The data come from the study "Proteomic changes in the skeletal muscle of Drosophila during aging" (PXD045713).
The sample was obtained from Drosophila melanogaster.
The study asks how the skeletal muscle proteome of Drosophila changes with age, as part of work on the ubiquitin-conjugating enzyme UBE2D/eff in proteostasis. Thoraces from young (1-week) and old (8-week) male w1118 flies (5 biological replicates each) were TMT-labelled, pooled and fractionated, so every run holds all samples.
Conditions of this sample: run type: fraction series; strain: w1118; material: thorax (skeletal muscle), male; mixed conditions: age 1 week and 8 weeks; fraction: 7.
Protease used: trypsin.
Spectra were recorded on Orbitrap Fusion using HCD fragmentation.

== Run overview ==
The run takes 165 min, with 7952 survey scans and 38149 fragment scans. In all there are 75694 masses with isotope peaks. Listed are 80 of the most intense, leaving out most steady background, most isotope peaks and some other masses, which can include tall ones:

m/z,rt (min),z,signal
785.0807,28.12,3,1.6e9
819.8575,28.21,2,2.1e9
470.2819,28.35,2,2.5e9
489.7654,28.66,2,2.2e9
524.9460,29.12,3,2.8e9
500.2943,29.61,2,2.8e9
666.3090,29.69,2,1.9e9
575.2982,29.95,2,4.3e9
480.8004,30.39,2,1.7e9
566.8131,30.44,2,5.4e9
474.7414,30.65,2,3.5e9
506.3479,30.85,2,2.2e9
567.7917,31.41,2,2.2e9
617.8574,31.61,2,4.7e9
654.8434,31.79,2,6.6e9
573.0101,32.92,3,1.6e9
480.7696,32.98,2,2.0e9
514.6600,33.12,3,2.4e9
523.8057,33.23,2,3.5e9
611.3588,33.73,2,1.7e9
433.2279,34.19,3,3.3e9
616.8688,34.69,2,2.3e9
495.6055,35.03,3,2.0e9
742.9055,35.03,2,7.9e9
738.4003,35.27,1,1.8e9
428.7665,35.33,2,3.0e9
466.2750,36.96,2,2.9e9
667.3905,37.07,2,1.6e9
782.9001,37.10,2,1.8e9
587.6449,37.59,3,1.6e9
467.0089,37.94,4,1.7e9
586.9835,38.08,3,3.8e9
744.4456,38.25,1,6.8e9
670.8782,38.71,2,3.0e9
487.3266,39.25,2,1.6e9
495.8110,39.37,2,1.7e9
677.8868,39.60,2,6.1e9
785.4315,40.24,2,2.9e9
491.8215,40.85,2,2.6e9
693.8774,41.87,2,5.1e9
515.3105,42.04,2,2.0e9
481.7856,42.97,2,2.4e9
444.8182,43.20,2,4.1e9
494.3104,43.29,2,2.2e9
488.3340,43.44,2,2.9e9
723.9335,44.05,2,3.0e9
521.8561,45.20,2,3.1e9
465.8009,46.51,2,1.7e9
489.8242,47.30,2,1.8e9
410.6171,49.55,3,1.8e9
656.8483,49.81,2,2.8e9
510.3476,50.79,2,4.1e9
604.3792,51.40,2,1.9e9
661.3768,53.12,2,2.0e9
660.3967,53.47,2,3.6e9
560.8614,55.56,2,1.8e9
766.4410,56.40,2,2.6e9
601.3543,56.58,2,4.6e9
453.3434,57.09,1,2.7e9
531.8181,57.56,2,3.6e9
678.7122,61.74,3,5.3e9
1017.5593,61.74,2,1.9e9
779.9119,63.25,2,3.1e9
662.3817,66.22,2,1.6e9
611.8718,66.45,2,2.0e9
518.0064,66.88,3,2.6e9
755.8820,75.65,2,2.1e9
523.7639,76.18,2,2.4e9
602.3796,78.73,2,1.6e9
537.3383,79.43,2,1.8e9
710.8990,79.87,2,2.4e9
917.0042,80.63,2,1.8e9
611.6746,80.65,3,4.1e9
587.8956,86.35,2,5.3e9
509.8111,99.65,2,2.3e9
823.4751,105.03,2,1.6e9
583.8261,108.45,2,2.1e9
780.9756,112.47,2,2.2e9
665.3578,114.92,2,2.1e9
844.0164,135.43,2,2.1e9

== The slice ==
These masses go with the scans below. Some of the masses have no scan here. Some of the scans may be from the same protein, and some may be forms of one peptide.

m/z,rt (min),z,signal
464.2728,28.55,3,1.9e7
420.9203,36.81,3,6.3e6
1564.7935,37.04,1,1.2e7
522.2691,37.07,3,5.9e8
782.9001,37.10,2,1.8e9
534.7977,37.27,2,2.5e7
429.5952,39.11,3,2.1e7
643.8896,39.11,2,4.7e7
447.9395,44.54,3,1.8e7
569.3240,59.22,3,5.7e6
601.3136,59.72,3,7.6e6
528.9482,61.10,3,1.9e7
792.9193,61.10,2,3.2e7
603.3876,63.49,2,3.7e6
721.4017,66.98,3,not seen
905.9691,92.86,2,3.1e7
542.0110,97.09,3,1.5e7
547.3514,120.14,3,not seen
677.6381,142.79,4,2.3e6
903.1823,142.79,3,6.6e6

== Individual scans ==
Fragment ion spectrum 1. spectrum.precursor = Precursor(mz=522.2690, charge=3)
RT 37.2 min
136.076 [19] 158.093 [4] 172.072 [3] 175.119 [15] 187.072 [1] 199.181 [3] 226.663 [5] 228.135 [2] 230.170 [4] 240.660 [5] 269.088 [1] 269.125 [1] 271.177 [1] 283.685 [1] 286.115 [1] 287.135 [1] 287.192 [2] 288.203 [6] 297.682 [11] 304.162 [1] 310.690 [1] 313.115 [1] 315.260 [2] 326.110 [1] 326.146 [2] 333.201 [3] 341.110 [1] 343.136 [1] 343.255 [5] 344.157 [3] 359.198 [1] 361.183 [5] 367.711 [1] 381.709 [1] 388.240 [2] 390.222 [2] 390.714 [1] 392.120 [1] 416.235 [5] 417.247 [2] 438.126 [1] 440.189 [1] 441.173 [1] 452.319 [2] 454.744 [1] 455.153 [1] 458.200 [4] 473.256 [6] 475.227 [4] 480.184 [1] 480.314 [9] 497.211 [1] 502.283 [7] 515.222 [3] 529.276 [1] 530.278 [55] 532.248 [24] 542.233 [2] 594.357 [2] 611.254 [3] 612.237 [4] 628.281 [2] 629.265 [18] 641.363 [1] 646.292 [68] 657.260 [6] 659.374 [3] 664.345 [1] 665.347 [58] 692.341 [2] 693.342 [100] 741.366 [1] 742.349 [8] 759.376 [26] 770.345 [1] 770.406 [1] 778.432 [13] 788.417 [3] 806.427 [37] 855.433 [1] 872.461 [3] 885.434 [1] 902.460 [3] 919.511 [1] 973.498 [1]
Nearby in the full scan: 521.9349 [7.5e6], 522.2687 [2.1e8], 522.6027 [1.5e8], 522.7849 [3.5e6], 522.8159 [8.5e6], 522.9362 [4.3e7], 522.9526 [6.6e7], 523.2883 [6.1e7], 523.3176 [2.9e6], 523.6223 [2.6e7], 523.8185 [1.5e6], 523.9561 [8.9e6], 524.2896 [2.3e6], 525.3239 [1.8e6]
Top candidate: [TMT6plex]-GEGGYLINGNGER, firm, 99%
Assignments: 693.34 = b5, 646.29 = y6, 665.35 = a5, 530.28 = b4, 806.43 = b6, 759.38 = y7, 532.25 = y5, 136.08 = Imm-Y, 629.27 = y6-NH3, 175.12 = y1, 778.43 = a6, 742.35 = y7-NH3, 502.28 = a4, 473.26 = b3, 361.18 = y3, 416.24 = b2, 158.09 = y1-NH3, 475.23 = y4, 230.17 = whole tag, 458.20 = y4-NH3, 344.16 = y3-NH3, 788.42 = b6-H2O, 172.07 = internal-NG, 872.46 = y8, 515.22 = y5-NH3, 628.28 = y6-H2O, 228.14 = internal-IN, 388.24 = a2, 287.19 = b1, 919.51 = b7, 741.37 = y7-H2O, 187.07 = internal-EG, 287.14 = y2-NH3, 304.16 = y2, 343.14 = internal-NGNG, 855.43 = y8-NH3, 286.12 = internal-NGN

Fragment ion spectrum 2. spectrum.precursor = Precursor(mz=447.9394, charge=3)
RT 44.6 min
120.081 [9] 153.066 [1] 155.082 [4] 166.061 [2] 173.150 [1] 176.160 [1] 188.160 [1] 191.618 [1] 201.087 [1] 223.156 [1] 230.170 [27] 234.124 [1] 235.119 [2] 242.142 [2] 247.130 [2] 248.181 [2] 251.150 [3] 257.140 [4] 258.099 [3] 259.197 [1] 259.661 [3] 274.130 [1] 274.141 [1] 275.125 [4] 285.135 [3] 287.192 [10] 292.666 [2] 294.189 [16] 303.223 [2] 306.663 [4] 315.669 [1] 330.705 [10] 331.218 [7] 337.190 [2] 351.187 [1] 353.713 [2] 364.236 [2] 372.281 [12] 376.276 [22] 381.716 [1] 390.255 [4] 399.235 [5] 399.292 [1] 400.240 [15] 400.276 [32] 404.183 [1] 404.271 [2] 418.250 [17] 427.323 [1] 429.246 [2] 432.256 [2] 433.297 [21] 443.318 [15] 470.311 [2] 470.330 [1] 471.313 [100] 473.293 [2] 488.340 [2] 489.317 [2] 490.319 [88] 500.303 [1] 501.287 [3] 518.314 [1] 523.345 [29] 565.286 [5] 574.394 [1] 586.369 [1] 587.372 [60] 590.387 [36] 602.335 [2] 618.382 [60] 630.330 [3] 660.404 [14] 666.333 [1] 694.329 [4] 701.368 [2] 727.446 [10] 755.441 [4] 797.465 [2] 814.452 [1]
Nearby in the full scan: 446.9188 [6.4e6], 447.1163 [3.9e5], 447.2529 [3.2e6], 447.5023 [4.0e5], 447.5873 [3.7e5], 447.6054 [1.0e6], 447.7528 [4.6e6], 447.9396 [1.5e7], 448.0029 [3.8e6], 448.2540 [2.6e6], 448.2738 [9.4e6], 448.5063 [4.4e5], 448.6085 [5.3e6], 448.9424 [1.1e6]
Top candidate: [TMT6plex]-GLAFHPGGK[TMT6plex], firm, 99%
Assignments: 471.31 = b3, 490.32 = y3, 618.38 = b4, 587.37 = y4, 590.39 = a4, 400.28 = b2, 230.17 = whole tag, 376.28 = y1, 433.30 = y2, 294.19 = y4²⁺, 443.32 = a3, 372.28 = a2, 727.45 = a5, 287.19 = b1, 120.08 = Imm-F, 755.44 = b5, 155.08 = internal-PG, 257.14 = internal-FH-CO, 285.14 = internal-FH, 473.29 = y3-NH3, 235.12 = internal-HP, 259.20 = a1

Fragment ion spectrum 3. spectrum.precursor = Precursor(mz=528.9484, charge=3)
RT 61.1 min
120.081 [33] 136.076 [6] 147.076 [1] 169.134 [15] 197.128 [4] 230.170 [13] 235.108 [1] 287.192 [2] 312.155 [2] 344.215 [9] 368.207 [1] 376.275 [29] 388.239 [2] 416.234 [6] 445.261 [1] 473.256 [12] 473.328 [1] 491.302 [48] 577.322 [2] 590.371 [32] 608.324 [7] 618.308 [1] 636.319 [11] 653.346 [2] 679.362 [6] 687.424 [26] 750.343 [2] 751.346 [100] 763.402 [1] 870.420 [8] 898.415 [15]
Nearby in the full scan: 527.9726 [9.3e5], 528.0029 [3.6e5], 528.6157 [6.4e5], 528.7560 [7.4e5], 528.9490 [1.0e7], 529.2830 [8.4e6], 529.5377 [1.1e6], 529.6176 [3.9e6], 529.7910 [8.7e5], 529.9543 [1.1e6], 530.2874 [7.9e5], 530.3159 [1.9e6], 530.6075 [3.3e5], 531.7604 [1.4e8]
Top candidate: [TMT6plex]-GEGYDFPVDK[TMT6plex], firm, 99%
Assignments: 751.35 = b5, 491.30 = y2, 120.08 = Imm-F, 590.37 = y3, 376.28 = y1, 687.42 = y4, 898.42 = b6, 169.13 = internal-PV-CO, 230.17 = whole tag, 473.26 = b3, 636.32 = b4, 344.22 = y4²⁺, 870.42 = a6, 608.32 = a4, 136.08 = Imm-Y, 416.23 = b2, 197.13 = internal-PV, 287.19 = b1, 388.24 = a2, 312.16 = internal-PVD, 618.31 = b4-H2O, 445.26 = a3

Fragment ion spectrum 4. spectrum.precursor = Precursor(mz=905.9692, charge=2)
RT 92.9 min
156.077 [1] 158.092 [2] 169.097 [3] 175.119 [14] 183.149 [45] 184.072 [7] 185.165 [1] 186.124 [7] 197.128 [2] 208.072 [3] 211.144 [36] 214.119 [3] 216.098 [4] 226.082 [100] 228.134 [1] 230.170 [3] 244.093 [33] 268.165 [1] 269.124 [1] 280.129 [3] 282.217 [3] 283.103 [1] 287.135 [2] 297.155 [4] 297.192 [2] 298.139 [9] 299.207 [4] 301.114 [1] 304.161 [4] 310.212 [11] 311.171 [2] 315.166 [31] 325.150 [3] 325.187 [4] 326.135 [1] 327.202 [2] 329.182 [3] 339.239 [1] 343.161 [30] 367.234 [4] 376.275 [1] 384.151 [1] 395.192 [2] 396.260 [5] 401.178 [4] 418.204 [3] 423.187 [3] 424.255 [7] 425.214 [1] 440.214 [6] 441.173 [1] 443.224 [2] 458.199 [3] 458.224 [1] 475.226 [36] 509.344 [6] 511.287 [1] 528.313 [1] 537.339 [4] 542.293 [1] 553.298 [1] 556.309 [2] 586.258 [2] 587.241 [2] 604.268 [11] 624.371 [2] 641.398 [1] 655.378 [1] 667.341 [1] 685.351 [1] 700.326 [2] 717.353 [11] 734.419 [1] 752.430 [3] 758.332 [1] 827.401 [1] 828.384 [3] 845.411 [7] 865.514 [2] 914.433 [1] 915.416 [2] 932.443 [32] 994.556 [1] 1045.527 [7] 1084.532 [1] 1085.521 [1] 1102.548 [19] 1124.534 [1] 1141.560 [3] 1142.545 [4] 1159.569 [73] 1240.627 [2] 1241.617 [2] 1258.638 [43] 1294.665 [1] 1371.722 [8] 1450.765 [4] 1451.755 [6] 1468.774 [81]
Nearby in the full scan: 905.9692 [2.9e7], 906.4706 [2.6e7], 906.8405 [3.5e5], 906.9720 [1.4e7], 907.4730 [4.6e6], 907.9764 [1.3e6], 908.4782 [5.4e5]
Top candidate: [Acetyl]-SNVPIVGGISQLEGNER, firm, 99%
Assignments: 226.08 = b2-H2O, 1468.77 = y14, 1159.57 = y11, 183.15 = internal-PI-CO, 1258.64 = y12, 475.23 = y4, 211.14 = internal-PI, 244.09 = b2, 932.44 = y8, 315.17 = a3, 343.16 = b3, 1102.55 = y10, 175.12 = y1, 717.35 = y6, 604.27 = y5, 310.21 = internal-VPI, 1371.72 = y13, 845.41 = y7, 424.26 = internal-NVPI, 1045.53 = y9, 186.12 = internal-NV-CO, 440.21 = b4, 1451.76 = y14-NH3, 1142.55 = y11-NH3, 367.23 = internal-PIVG, 401.18 = y3-NH3, 216.10 = a2, 1450.77 = y14-H2O, 537.34 = internal-PIVGGI, 304.16 = y2, 1141.56 = y11-H2O, 325.15 = b3-H2O, 458.20 = y4-NH3, 214.12 = internal-NV, 423.19 = b4-NH3, 418.20 = y3, 329.18 = internal-ISQ, 828.38 = y7-NH3, 700.33 = y6-NH3, 1241.62 = y12-NH3, 915.42 = y8-NH3, 1240.63 = y12-H2O, 587.24 = y5-NH3, 287.14 = y2-NH3, 327.20 = internal-IVGG, 586.26 = y5-H2O, 158.09 = y1-NH3, 311.17 = internal-NVP, 197.13 = internal-VP, 914.43 = y8-H2O, 827.40 = y7-H2O, 1085.52 = y10-NH3, 553.30 = b5, 1084.53 = y10-H2O, 228.13 = internal-GGI, 301.11 = internal-EGN, 326.14 = b3-NH3, 283.10 = internal-EGN-H2O, 458.22 = internal-SQLE

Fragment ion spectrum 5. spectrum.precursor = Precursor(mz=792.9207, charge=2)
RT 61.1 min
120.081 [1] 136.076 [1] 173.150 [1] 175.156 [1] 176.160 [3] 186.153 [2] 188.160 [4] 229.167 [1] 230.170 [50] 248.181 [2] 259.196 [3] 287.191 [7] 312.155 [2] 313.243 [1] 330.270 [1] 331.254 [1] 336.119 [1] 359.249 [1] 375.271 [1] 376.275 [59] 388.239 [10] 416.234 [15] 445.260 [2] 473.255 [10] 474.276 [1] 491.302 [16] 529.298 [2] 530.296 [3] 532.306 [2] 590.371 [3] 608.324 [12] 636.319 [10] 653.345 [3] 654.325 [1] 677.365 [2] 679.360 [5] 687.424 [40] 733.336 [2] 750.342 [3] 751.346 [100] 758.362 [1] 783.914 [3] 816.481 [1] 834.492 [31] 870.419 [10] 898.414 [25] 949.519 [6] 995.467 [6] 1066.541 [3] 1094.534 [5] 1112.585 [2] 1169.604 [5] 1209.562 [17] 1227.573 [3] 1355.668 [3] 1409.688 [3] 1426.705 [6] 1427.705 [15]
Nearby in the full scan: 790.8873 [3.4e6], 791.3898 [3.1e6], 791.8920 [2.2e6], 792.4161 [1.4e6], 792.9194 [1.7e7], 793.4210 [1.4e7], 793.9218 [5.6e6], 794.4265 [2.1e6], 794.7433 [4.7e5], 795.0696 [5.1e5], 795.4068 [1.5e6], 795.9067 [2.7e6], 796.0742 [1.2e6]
Same neutral mass as scan 3, at another charge and at about the same time. Shared peaks include that scan's b3, b4, b5, b6, y1, y2, y3 and y4.
Top candidate: [TMT6plex]-GEGYDFPVDK[TMT6plex], firm, 99%
Assignments: 751.35 = b5, 376.28 = y1, 230.17 = whole tag, 687.42 = y4, 834.49 = y5, 898.41 = b6, 1209.56 = b9, 491.30 = y2, 416.23 = b2, 608.32 = a4, 473.26 = b3, 388.24 = a2, 870.42 = a6, 636.32 = b4, 287.19 = b1, 949.52 = y6, 995.47 = b7, 1169.60 = y8, 1094.53 = b8, 783.91 = precursor-H2O²⁺, 590.37 = y3, 1066.54 = a8, 259.20 = a1, 312.16 = internal-PVD, 733.34 = b5-H2O, 445.26 = a3, 1112.59 = y7, 120.08 = Imm-F, 816.48 = y5-H2O, 336.12 = internal-GYD, 136.08 = Imm-Y, 359.25 = y1-NH3, 474.28 = y2-NH3

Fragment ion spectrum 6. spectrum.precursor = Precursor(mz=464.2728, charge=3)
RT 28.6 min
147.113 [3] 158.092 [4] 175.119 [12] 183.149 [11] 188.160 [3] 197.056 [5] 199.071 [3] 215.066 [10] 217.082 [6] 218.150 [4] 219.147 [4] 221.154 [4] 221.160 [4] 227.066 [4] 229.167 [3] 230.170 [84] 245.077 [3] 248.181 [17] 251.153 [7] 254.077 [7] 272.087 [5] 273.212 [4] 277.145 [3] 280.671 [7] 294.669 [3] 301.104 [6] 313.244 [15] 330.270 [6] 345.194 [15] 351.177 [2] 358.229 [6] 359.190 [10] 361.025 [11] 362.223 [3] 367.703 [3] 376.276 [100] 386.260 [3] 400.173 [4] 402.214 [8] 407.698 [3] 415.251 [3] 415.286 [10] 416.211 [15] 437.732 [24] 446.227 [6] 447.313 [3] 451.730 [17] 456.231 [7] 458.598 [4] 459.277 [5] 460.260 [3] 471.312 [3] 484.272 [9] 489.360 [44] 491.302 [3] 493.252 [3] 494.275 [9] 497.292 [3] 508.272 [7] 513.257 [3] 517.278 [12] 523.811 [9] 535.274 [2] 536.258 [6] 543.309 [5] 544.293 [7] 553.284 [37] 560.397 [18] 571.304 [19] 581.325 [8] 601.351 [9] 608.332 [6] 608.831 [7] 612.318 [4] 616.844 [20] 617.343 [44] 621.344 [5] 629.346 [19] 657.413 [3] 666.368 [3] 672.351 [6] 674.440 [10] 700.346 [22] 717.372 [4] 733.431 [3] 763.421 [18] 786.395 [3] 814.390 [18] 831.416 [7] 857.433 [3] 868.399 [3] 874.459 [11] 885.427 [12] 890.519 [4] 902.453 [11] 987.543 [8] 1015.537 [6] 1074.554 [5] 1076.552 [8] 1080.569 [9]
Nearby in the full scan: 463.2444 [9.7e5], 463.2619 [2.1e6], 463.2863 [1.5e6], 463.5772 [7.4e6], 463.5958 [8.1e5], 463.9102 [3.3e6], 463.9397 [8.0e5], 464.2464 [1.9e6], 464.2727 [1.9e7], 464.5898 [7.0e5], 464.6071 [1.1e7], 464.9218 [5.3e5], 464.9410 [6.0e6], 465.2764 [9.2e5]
Top candidate: [TMT6plex]-DRSENAIK[TMT6plex], firm, 99%
Assignments: 376.28 = y1, 230.17 = whole tag, 489.36 = y2, 700.35 = b4-NH3, 571.30 = b3-NH3, 560.40 = y3, 814.39 = b5-NH3, 451.73 = b6²⁺, 416.21 = b5²⁺, 345.19 = b1, 885.43 = b6-NH3, 874.46 = a6, 902.45 = b6, 359.19 = b4²⁺, 674.44 = y4, 484.27 = b2-NH3, 523.81 = y7²⁺, 987.54 = a7, 251.15 = b2²⁺, 831.42 = b5, 508.27 = b7²⁺, 1015.54 = b7, 717.37 = b4, 458.60 = precursor-NH3³⁺, 890.52 = y6, 657.41 = y4-NH3, 407.70 = b5-NH3²⁺, 294.67 = b3²⁺

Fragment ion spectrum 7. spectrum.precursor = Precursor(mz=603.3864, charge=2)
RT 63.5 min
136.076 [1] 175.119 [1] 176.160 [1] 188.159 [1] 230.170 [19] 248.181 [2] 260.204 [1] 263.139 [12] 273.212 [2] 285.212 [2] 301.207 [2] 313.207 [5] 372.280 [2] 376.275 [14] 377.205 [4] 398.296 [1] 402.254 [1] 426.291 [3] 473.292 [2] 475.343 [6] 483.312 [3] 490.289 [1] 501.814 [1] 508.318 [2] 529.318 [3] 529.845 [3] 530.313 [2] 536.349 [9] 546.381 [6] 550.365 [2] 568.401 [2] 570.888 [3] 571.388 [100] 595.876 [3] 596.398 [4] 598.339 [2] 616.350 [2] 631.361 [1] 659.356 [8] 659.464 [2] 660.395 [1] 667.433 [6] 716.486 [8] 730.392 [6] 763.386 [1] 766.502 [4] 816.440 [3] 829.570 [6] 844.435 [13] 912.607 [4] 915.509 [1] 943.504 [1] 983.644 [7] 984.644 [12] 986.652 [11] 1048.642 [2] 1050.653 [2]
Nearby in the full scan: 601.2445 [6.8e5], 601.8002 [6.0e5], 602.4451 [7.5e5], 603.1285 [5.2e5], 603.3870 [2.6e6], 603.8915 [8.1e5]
Top candidate: [TMT6plex]-M[Oxidation]LGLAVK[TMT6plex], good, 90%
Assignments: 571.39 = precursor-CH4SO²⁺, 230.17 = whole tag, 376.28 = y1, 716.49 = y5, 667.43 = b5-CH4SO, 546.38 = y3, 829.57 = y6, 475.34 = y2, 596.40 = b4-CH4SO, 766.50 = b6-CH4SO, 377.21 = b1, 426.29 = b2-CH4SO, 483.31 = b3-CH4SO, 659.46 = y4, 660.40 = b4, 490.29 = b2

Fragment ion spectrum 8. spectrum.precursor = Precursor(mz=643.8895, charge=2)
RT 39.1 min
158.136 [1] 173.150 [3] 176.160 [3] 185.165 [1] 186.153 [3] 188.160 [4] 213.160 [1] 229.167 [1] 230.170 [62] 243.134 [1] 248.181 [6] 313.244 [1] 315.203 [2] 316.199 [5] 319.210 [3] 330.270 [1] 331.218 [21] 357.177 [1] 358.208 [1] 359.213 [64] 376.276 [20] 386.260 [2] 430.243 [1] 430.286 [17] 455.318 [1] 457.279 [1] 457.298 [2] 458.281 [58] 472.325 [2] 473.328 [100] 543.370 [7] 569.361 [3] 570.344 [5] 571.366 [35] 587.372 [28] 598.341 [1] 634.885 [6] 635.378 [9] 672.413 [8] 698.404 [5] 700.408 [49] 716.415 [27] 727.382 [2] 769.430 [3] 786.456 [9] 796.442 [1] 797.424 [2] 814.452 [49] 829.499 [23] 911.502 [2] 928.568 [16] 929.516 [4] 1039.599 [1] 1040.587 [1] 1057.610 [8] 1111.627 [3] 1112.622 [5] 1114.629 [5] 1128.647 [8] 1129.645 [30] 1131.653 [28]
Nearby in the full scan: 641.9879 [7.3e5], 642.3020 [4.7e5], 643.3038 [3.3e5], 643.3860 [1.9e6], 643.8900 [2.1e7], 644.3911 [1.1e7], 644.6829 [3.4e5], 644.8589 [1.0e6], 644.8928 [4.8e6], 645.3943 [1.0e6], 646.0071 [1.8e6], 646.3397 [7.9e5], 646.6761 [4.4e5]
Top candidate: [TMT6plex]-EVIENPK[TMT6plex], firm, 99%
Assignments: 473.33 = y2, 359.21 = b1, 230.17 = whole tag, 458.28 = b2, 700.41 = b4, 814.45 = b5, 571.37 = b3, 587.37 = y3, 716.42 = y4, 829.50 = y5, 331.22 = a1, 376.28 = y1, 430.29 = a2, 928.57 = y6, 786.46 = a5, 635.38 = precursor-NH3²⁺, 672.41 = a4, 543.37 = a3, 634.89 = precursor-H2O²⁺, 570.34 = y3-NH3, 698.40 = y4-H2O, 569.36 = y3-H2O, 797.42 = b5-NH3, 911.50 = b6, 455.32 = y2-H2O, 185.17 = internal-VI-CO, 213.16 = internal-VI, 243.13 = internal-IE, 357.18 = internal-IEN, 796.44 = b5-H2O

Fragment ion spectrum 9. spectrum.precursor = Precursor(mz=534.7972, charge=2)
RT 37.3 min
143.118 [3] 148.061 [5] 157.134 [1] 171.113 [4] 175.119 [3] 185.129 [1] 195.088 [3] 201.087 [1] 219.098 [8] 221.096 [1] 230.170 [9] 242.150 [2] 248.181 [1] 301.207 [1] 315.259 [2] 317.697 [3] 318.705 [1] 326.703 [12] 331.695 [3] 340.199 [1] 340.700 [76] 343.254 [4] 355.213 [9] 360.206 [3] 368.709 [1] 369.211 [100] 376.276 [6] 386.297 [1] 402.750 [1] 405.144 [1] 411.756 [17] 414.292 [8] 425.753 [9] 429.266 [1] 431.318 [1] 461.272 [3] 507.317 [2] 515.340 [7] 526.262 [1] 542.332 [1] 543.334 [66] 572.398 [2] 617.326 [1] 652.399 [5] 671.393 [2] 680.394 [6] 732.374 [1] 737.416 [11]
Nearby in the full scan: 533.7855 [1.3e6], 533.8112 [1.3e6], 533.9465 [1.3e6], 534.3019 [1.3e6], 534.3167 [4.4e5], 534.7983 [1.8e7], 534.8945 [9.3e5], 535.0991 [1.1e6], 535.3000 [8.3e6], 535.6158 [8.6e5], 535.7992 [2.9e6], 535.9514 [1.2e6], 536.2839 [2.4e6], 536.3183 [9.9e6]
Top candidate: [TMT6plex]-LAEHGLAE, good, 95%
Assignments: 369.21 = b5²⁺, 340.70 = b4²⁺, 543.33 = b3, 737.42 = b5, 230.17 = whole tag, 425.75 = b6²⁺, 219.10 = y2, 414.29 = b2, 515.34 = a3, 680.39 = b4, 652.40 = a4, 148.06 = y1, 171.11 = internal-GL, 343.25 = b1, 461.27 = b7²⁺, 331.70 = b4-H2O²⁺, 360.21 = b5-H2O²⁺, 195.09 = internal-HG, 143.12 = internal-GL-CO, 315.26 = a1, 242.15 = internal-GLA, 185.13 = internal-LA, 386.30 = a2, 201.09 = y2-H2O, 157.13 = internal-LA-CO, 526.26 = y5

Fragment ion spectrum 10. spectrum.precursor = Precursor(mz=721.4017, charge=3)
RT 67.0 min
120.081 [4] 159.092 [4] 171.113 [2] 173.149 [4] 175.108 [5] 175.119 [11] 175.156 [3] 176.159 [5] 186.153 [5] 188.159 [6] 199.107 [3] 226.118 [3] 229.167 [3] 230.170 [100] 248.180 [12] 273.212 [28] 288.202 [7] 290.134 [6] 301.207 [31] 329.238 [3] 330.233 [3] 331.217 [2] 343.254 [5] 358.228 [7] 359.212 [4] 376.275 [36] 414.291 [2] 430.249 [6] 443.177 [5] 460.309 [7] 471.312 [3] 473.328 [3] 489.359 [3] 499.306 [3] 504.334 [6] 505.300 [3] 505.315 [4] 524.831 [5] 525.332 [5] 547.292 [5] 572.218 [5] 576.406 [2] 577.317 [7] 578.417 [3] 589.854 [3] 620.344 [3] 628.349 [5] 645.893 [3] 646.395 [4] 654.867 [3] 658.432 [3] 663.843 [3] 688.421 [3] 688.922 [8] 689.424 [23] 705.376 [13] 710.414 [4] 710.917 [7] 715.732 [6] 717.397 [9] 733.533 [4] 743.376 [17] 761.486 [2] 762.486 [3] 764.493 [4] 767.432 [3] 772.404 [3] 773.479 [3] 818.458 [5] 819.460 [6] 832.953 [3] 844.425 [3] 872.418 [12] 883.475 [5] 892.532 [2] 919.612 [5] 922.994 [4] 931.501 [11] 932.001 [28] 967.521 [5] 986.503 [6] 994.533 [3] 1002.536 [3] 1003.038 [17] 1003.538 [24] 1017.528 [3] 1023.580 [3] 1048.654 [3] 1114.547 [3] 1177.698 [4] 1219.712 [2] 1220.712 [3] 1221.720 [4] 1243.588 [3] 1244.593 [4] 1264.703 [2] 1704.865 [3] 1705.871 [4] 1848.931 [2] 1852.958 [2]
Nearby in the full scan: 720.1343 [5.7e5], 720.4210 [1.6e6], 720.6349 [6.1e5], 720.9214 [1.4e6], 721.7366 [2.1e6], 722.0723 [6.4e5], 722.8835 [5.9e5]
Top candidate: [TMT6plex]-APTEDEIEEWK[TMT6plex]K[TMT6plex], firm, 99%
Assignments: 230.17 = whole tag, 376.28 = y1, 301.21 = b1, 273.21 = a1, 743.38 = b5, 872.42 = b6, 931.50 = y11²⁺, 460.31 = y3²⁺, 715.73 = precursor-NH3³⁺, 572.22 = internal-PTEDE, 919.61 = y3, 443.18 = internal-PTED, 525.33 = y4²⁺ M+1, 524.83 = y4²⁺, 628.35 = b4, 646.40 = y6²⁺ M+1, 733.53 = y2, 1177.70 = y5, 710.41 = y7²⁺, 159.09 = Imm-W, 1244.59 = b9 M+1, 922.99 = y11-NH3²⁺, 1048.65 = y4, 1114.55 = b8, 645.89 = y6²⁺, 499.31 = b3, 844.43 = a6, 1243.59 = b9, 471.31 = a3

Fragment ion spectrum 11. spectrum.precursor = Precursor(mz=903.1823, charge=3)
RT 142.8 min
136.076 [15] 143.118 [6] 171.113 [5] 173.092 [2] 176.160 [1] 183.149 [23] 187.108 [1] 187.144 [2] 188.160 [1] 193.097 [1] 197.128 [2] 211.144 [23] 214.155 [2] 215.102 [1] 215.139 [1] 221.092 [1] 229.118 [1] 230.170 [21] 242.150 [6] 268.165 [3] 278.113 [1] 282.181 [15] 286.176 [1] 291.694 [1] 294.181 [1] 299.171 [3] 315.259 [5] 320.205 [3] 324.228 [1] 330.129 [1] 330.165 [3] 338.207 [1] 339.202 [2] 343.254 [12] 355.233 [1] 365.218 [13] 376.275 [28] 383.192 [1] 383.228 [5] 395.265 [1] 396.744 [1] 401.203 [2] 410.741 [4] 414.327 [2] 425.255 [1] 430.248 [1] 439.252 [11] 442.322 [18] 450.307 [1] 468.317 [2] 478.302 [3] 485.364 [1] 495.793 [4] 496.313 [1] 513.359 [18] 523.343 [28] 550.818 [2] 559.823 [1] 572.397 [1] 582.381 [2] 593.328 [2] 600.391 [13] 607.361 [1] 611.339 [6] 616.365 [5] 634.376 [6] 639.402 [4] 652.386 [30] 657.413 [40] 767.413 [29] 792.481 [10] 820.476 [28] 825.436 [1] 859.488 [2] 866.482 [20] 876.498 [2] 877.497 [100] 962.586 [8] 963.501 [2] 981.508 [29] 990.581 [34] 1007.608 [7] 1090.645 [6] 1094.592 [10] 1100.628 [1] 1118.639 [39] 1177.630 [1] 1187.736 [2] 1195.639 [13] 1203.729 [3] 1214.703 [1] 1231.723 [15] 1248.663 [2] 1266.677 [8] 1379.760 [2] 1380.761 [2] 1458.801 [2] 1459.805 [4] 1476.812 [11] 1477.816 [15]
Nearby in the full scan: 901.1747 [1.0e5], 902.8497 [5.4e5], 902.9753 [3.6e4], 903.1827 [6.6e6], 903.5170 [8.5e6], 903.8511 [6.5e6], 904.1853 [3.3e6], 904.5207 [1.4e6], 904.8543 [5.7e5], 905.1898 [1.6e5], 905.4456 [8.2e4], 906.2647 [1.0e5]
Top candidate: [TMT6plex]-LVASGYGLQLPLATLDVDEFK[TMT6plex], firm, 99%
Assignments: 877.50 = b7, 657.41 = b5, 1118.64 = b9, 990.58 = b8, 652.39 = y3, 767.41 = y4, 981.51 = y6, 523.34 = y2, 376.28 = y1, 820.48 = b6, 183.15 = internal-LP-CO, 211.14 = internal-LP, 230.17 = whole tag, 866.48 = y5, 442.32 = b2, 513.36 = b3, 136.08 = Imm-Y, 1231.72 = b10, 282.18 = internal-PLA, 1477.82 = y11 M+1, 600.39 = b4, 1195.64 = y8, 343.25 = b1, 1476.81 = y11, 1094.59 = y7, 792.48 = a6, 962.59 = a8, 1266.68 = y9, 1090.65 = a9, 634.38 = y3-H2O, 611.34 = internal-PLATLD, 242.15 = internal-LQ, 143.12 = internal-VA-CO, 383.23 = internal-PLAT, 171.11 = internal-VA, 315.26 = a1, 639.40 = b5-H2O, 1459.81 = y11-H2O M+1, 299.17 = internal-GLQ, 330.17 = internal-TLD, 268.17 = internal-LAT-H2O, 1203.73 = a10, 1458.80 = y11-H2O, 197.13 = internal-TL-H2O, 414.33 = a2, 582.38 = b4-H2O, 214.16 = internal-LQ-CO, 187.14 = internal-TL-CO, 401.20 = internal-ATLD, 1380.76 = y10 M+1, 173.09 = internal-AT, 859.49 = y13²⁺, 1379.76 = y10, 339.20 = internal-QLP, 1248.66 = y9-H2O, 963.50 = y6-H2O, 187.11 = internal-DV-CO, 215.14 = internal-TL, 215.10 = internal-DV, 221.09 = internal-GY, 278.11 = internal-GYG, 324.23 = internal-LPL, 286.18 = internal-LAT, 355.23 = internal-LQL, 330.13 = internal-DVD, 1177.63 = y8-H2O, 193.10 = internal-GY-CO, 395.27 = internal-LPLA, 572.40 = a4, 496.31 = internal-PLATL, 485.36 = a3, 229.12 = internal-LD, 1100.63 = b9-H2O, 1214.70 = b10-NH3

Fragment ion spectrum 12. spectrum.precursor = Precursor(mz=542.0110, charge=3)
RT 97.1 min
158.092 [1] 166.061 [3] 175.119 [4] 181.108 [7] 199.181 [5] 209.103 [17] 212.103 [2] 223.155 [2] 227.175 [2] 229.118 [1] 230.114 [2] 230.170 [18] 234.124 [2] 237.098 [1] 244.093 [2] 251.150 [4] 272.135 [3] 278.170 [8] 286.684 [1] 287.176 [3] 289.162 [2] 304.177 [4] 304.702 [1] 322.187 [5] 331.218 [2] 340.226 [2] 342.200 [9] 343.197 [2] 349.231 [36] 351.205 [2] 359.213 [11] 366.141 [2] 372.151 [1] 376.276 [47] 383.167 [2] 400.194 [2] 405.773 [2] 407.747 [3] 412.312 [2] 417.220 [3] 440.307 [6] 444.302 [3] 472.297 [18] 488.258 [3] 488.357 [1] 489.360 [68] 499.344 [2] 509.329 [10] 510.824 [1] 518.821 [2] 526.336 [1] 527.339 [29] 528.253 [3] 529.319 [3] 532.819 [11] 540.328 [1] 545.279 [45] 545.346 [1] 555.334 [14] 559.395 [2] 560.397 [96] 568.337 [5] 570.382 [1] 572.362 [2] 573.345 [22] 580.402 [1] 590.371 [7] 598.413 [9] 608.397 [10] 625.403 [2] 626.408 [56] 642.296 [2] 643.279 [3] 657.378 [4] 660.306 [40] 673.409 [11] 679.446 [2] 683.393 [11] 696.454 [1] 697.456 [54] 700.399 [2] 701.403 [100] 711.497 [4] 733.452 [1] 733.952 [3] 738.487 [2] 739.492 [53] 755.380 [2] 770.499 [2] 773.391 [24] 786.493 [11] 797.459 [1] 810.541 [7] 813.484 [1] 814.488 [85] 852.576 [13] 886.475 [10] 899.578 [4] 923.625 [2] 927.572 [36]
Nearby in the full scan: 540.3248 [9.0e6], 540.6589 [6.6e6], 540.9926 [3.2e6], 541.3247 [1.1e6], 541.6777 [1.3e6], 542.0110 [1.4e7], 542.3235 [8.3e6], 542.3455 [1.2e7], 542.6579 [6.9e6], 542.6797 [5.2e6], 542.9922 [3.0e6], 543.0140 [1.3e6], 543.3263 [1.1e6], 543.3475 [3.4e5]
Top candidate: [TMT6plex]-EITQLIHAIK[TMT6plex], firm, 99%
Assignments: 701.40 = b4, 560.40 = y3, 814.49 = b5, 489.36 = y2, 697.46 = y4, 376.28 = y1, 927.57 = b6, 349.23 = y4²⁺, 573.35 = b3, 472.30 = b2, 230.17 = whole tag, 209.10 = internal-HA, 555.33 = b3-H2O, 532.82 = b7²⁺, 786.49 = a5, 673.41 = a4, 683.39 = b4-H2O, 359.21 = b1, 810.54 = y5, 181.11 = internal-HA-CO, 199.18 = internal-LI-CO, 322.19 = internal-IHA, 568.34 = b8²⁺, 251.15 = internal-IH, 899.58 = a6, 444.30 = a2, 331.22 = a1, 223.16 = internal-IH-CO, 212.10 = internal-TQ-H2O, 343.20 = internal-ITQ, 679.45 = y4-H2O, 230.11 = internal-TQ, 227.18 = internal-LI, 405.77 = y5²⁺, 923.63 = y6, 797.46 = b5-NH3, 545.35 = a3

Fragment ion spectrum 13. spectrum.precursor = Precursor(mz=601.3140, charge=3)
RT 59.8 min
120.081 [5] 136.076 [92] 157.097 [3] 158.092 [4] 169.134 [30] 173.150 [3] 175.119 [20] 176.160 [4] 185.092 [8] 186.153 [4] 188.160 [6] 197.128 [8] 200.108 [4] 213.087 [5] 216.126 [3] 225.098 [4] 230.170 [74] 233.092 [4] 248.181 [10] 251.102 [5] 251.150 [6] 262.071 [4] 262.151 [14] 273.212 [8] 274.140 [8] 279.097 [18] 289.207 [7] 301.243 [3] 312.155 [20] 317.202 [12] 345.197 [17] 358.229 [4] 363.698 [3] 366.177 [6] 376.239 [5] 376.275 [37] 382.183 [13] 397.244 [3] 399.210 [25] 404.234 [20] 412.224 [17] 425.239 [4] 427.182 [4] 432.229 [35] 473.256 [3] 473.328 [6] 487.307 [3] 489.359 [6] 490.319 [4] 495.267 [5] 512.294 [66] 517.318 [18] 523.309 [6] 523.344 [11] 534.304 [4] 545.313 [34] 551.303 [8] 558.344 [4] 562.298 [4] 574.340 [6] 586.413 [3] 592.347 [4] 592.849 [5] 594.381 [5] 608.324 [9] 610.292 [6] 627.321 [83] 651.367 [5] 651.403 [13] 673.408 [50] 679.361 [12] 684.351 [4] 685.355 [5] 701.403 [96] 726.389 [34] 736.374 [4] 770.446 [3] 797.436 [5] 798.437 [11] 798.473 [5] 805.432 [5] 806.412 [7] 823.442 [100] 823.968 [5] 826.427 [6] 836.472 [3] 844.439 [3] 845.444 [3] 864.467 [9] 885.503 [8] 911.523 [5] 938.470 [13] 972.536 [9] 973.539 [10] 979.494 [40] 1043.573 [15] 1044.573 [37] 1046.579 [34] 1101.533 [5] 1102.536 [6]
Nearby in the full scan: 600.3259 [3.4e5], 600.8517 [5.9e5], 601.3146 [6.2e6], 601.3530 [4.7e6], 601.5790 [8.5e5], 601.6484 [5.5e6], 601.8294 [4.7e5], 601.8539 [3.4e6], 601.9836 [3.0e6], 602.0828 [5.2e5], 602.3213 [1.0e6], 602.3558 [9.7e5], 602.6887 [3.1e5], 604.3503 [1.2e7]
Top candidate: [TMT6plex]-DSLGVYDPVDIHSR, firm, 99%
Assignments: 823.44 = y7, 701.40 = b5, 136.08 = Imm-Y, 627.32 = y5, 230.17 = whole tag, 512.29 = y4, 673.41 = a5, 979.49 = b7, 432.23 = b2, 726.39 = y6, 545.31 = b3, 169.13 = internal-PV-CO, 399.21 = y3, 175.12 = y1, 312.16 = internal-DPV, 404.23 = a2, 517.32 = a3, 279.10 = internal-YD, 345.20 = b1, 412.22 = y7²⁺, 262.15 = y2, 938.47 = y8, 382.18 = y3-NH3, 317.20 = a1, 864.47 = b6, 185.09 = internal-DP-CO, 197.13 = internal-PV, 806.41 = y7-NH3, 610.29 = y5-NH3, 251.15 = internal-IH, 1102.54 = y9 M+1, 366.18 = internal-DIH, 805.43 = y7-H2O, 1101.53 = y9, 251.10 = internal-YD-CO, 213.09 = internal-DP, 495.27 = y4-NH3, 562.30 = internal-PVDIH, 225.10 = internal-HS, 427.18 = internal-DPVD, 425.24 = internal-PVDI, 200.11 = y3²⁺, 158.09 = y1-NH3, 836.47 = a6, 157.10 = internal-GV, 363.70 = y6²⁺
Looks chimeric with: [TMT6plex]-SSFGAFK[TMT6plex]/2 at m/z 601.35, with 376.28 = y1, 523.34 = y2, 551.30 = b3, 594.38 = y3, 608.32 = b4, 651.40 = y4, 679.36 = b5, 798.47 = y5, 826.43 = b6, 885.50 = y6

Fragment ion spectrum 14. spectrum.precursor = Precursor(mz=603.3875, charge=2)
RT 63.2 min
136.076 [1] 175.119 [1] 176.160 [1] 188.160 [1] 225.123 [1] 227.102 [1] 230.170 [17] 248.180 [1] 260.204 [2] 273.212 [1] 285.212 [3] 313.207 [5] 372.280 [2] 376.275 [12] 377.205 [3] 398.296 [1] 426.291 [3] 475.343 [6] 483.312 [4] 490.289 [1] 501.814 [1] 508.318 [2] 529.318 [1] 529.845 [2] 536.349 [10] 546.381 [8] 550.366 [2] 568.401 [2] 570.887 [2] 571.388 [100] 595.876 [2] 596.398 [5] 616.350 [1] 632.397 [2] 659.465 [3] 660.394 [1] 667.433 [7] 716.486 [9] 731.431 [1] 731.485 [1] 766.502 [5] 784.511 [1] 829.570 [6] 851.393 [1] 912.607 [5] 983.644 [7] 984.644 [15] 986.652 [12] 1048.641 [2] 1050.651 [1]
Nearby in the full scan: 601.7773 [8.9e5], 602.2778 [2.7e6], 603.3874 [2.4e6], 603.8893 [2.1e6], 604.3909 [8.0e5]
The same precursor as scan 7 and at about the same time. Shared peaks include that scan's b2, b4, y1, y2, y3, y4, y5 and y6.
Top candidate: [TMT6plex]-M[Oxidation]LGLAVK[TMT6plex], firm, 99%
Assignments: 571.39 = precursor-CH4SO²⁺, 230.17 = whole tag, 376.28 = y1, 716.49 = y5, 546.38 = y3, 667.43 = b5-CH4SO, 829.57 = y6, 475.34 = y2, 596.40 = b4-CH4SO, 766.50 = b6-CH4SO, 483.31 = b3-CH4SO, 377.21 = b1, 426.29 = b2-CH4SO, 659.47 = y4, 632.40 = a4, 731.43 = b5, 660.39 = b4, 490.29 = b2

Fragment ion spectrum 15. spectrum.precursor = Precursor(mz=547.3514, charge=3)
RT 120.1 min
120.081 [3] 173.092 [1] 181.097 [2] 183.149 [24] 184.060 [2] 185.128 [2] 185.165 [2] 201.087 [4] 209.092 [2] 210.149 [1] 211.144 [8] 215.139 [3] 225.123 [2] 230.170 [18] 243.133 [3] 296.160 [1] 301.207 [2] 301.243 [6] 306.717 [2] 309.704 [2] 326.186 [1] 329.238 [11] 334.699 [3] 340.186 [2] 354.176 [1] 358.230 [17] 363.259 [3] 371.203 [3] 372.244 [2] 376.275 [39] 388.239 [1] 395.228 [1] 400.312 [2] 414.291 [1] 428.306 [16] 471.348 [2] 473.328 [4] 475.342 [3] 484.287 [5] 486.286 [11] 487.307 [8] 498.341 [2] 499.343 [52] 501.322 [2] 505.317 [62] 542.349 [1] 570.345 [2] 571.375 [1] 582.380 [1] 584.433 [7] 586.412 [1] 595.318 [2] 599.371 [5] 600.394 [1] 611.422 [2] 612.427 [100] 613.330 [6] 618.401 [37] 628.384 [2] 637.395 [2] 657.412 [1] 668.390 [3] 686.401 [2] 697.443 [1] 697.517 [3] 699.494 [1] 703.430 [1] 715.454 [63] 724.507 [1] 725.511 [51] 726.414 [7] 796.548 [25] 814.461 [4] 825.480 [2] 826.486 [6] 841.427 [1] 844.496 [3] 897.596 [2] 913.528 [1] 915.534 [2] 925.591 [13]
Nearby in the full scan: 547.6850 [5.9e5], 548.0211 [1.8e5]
Top candidate: [TMT6plex]-VVALLAEPLEK[TMT6plex], firm, 99%
Assignments: 612.43 = b4, 715.45 = y4, 505.32 = y2, 499.34 = b3, 725.51 = b5, 376.28 = y1, 618.40 = y3, 796.55 = b6, 183.15 = internal-PL-CO, 230.17 = whole tag, 358.23 = y4²⁺, 428.31 = b2, 925.59 = b7, 329.24 = b1, 211.14 = internal-PL, 487.31 = y2-H2O, 584.43 = a4, 826.49 = y5-H2O, 301.24 = a1, 201.09 = internal-AE, 243.13 = internal-LE, 697.52 = a5, 215.14 = internal-LE-CO, 844.50 = y5, 915.53 = y6, 185.13 = internal-AL, 340.19 = internal-EPL, 471.35 = a3, 225.12 = internal-LE-H2O, 897.60 = a7, 400.31 = a2, 309.70 = y3²⁺, 173.09 = internal-AE-CO, 697.44 = y4-H2O, 600.39 = y3-H2O

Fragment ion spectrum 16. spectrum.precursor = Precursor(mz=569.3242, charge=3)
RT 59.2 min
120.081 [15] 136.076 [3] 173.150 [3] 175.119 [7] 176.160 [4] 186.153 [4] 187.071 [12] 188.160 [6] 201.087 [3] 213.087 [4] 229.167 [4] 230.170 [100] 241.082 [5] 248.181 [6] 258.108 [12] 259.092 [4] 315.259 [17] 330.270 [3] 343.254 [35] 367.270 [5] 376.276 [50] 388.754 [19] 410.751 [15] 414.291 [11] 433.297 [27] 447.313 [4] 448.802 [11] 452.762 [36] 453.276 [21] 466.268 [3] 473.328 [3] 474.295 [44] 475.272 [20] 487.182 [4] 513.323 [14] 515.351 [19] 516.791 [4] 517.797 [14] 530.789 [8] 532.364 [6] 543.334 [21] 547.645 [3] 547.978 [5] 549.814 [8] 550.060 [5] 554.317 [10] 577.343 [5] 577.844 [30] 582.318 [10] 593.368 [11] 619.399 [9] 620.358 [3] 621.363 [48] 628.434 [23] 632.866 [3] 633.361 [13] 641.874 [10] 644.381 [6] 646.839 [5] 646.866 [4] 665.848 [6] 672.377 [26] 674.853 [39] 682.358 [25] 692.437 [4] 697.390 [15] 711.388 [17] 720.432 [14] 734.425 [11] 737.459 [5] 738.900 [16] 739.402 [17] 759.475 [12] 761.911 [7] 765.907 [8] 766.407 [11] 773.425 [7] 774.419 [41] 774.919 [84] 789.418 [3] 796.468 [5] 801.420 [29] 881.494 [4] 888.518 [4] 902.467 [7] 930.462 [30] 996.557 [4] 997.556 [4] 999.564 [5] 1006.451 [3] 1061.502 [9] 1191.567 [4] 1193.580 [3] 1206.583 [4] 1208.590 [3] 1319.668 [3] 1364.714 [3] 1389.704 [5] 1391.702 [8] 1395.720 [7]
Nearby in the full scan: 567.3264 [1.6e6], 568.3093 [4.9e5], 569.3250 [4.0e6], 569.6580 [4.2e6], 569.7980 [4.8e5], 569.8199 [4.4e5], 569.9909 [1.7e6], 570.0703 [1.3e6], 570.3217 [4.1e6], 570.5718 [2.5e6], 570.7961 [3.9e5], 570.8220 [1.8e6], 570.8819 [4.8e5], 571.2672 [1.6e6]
Top candidate: [TMT6plex]-LAEEEEMLRK[TMT6plex], firm, 99%
Assignments: 230.17 = whole tag, 376.28 = y1, 343.25 = b1, 930.46 = b6, 801.42 = b5, 672.38 = b4, 682.36 = y9²⁺, 628.43 = y3-NH3, 543.33 = b3, 453.28 = y5²⁺, 388.75 = y4²⁺, 515.35 = y2-NH3, 315.26 = a1, 517.80 = y6²⁺, 759.48 = y4-NH3, 414.29 = b2, 582.32 = y7²⁺, 1061.50 = b7, 773.43 = a5, 902.47 = a6, 665.85 = b9²⁺, 644.38 = a4, 646.84 = y8²⁺, 888.52 = y5-NH3

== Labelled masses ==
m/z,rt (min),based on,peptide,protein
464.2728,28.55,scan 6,[TMT6plex]-DRSENAIK[TMT6plex],nebu
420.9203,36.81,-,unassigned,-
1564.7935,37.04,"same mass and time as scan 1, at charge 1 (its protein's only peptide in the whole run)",[TMT6plex]-GEGGYLINGNGER,SdhA (rests on one peptide)
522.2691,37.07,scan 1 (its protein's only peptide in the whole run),[TMT6plex]-GEGGYLINGNGER,SdhA (rests on one peptide)
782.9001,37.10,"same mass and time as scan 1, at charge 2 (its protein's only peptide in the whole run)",[TMT6plex]-GEGGYLINGNGER,SdhA (rests on one peptide)
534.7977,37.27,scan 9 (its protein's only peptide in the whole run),[TMT6plex]-LAEHGLAE,Hyccin (rests on one peptide)
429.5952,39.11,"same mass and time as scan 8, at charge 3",[TMT6plex]-EVIENPK[TMT6plex],Ugt37D1
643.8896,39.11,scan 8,[TMT6plex]-EVIENPK[TMT6plex],Ugt37D1
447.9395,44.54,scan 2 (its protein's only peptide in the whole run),[TMT6plex]-GLAFHPGGK[TMT6plex],Lis-1 (rests on one peptide)
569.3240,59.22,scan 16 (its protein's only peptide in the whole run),[TMT6plex]-LAEEEEMLRK[TMT6plex],rgn (rests on one peptide)
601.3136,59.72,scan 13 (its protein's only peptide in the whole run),[TMT6plex]-DSLGVYDPVDIHSR,cnir (rests on one peptide)
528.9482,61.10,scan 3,[TMT6plex]-GEGYDFPVDK[TMT6plex],nebu
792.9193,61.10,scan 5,[TMT6plex]-GEGYDFPVDK[TMT6plex],nebu
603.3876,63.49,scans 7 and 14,[TMT6plex]-M[Oxidation]LGLAVK[TMT6plex],Phb2
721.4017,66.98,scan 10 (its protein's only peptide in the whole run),[TMT6plex]-APTEDEIEEWK[TMT6plex]K[TMT6plex],Slu7 (rests on one peptide)
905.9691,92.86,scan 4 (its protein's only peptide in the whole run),[Acetyl]-SNVPIVGGISQLEGNER,GEO08281p1 (Q9VFI3) (rests on one peptide)
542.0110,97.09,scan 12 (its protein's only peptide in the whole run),[TMT6plex]-EITQLIHAIK[TMT6plex],eIF2Bbeta (rests on one peptide)
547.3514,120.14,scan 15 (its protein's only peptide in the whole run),[TMT6plex]-VVALLAEPLEK[TMT6plex],stumps (rests on one peptide)
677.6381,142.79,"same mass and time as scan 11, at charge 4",[TMT6plex]-LVASGYGLQLPLATLDVDEFK[TMT6plex],Ugt37D1
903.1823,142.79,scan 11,[TMT6plex]-LVASGYGLQLPLATLDVDEFK[TMT6plex],Ugt37D1

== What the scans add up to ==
- Scans 3, 5 and 6: 2 peptides of HL01062p (nebu, Q9VU17). These scans cover residues 115-124 and 271-278 of its 539 residues.
- Scans 8 and 11: 2 peptides of RE03785p (Ugt37D1, Q8SZD9). These scans cover residues 414-434 and 439-445 of its 543 residues.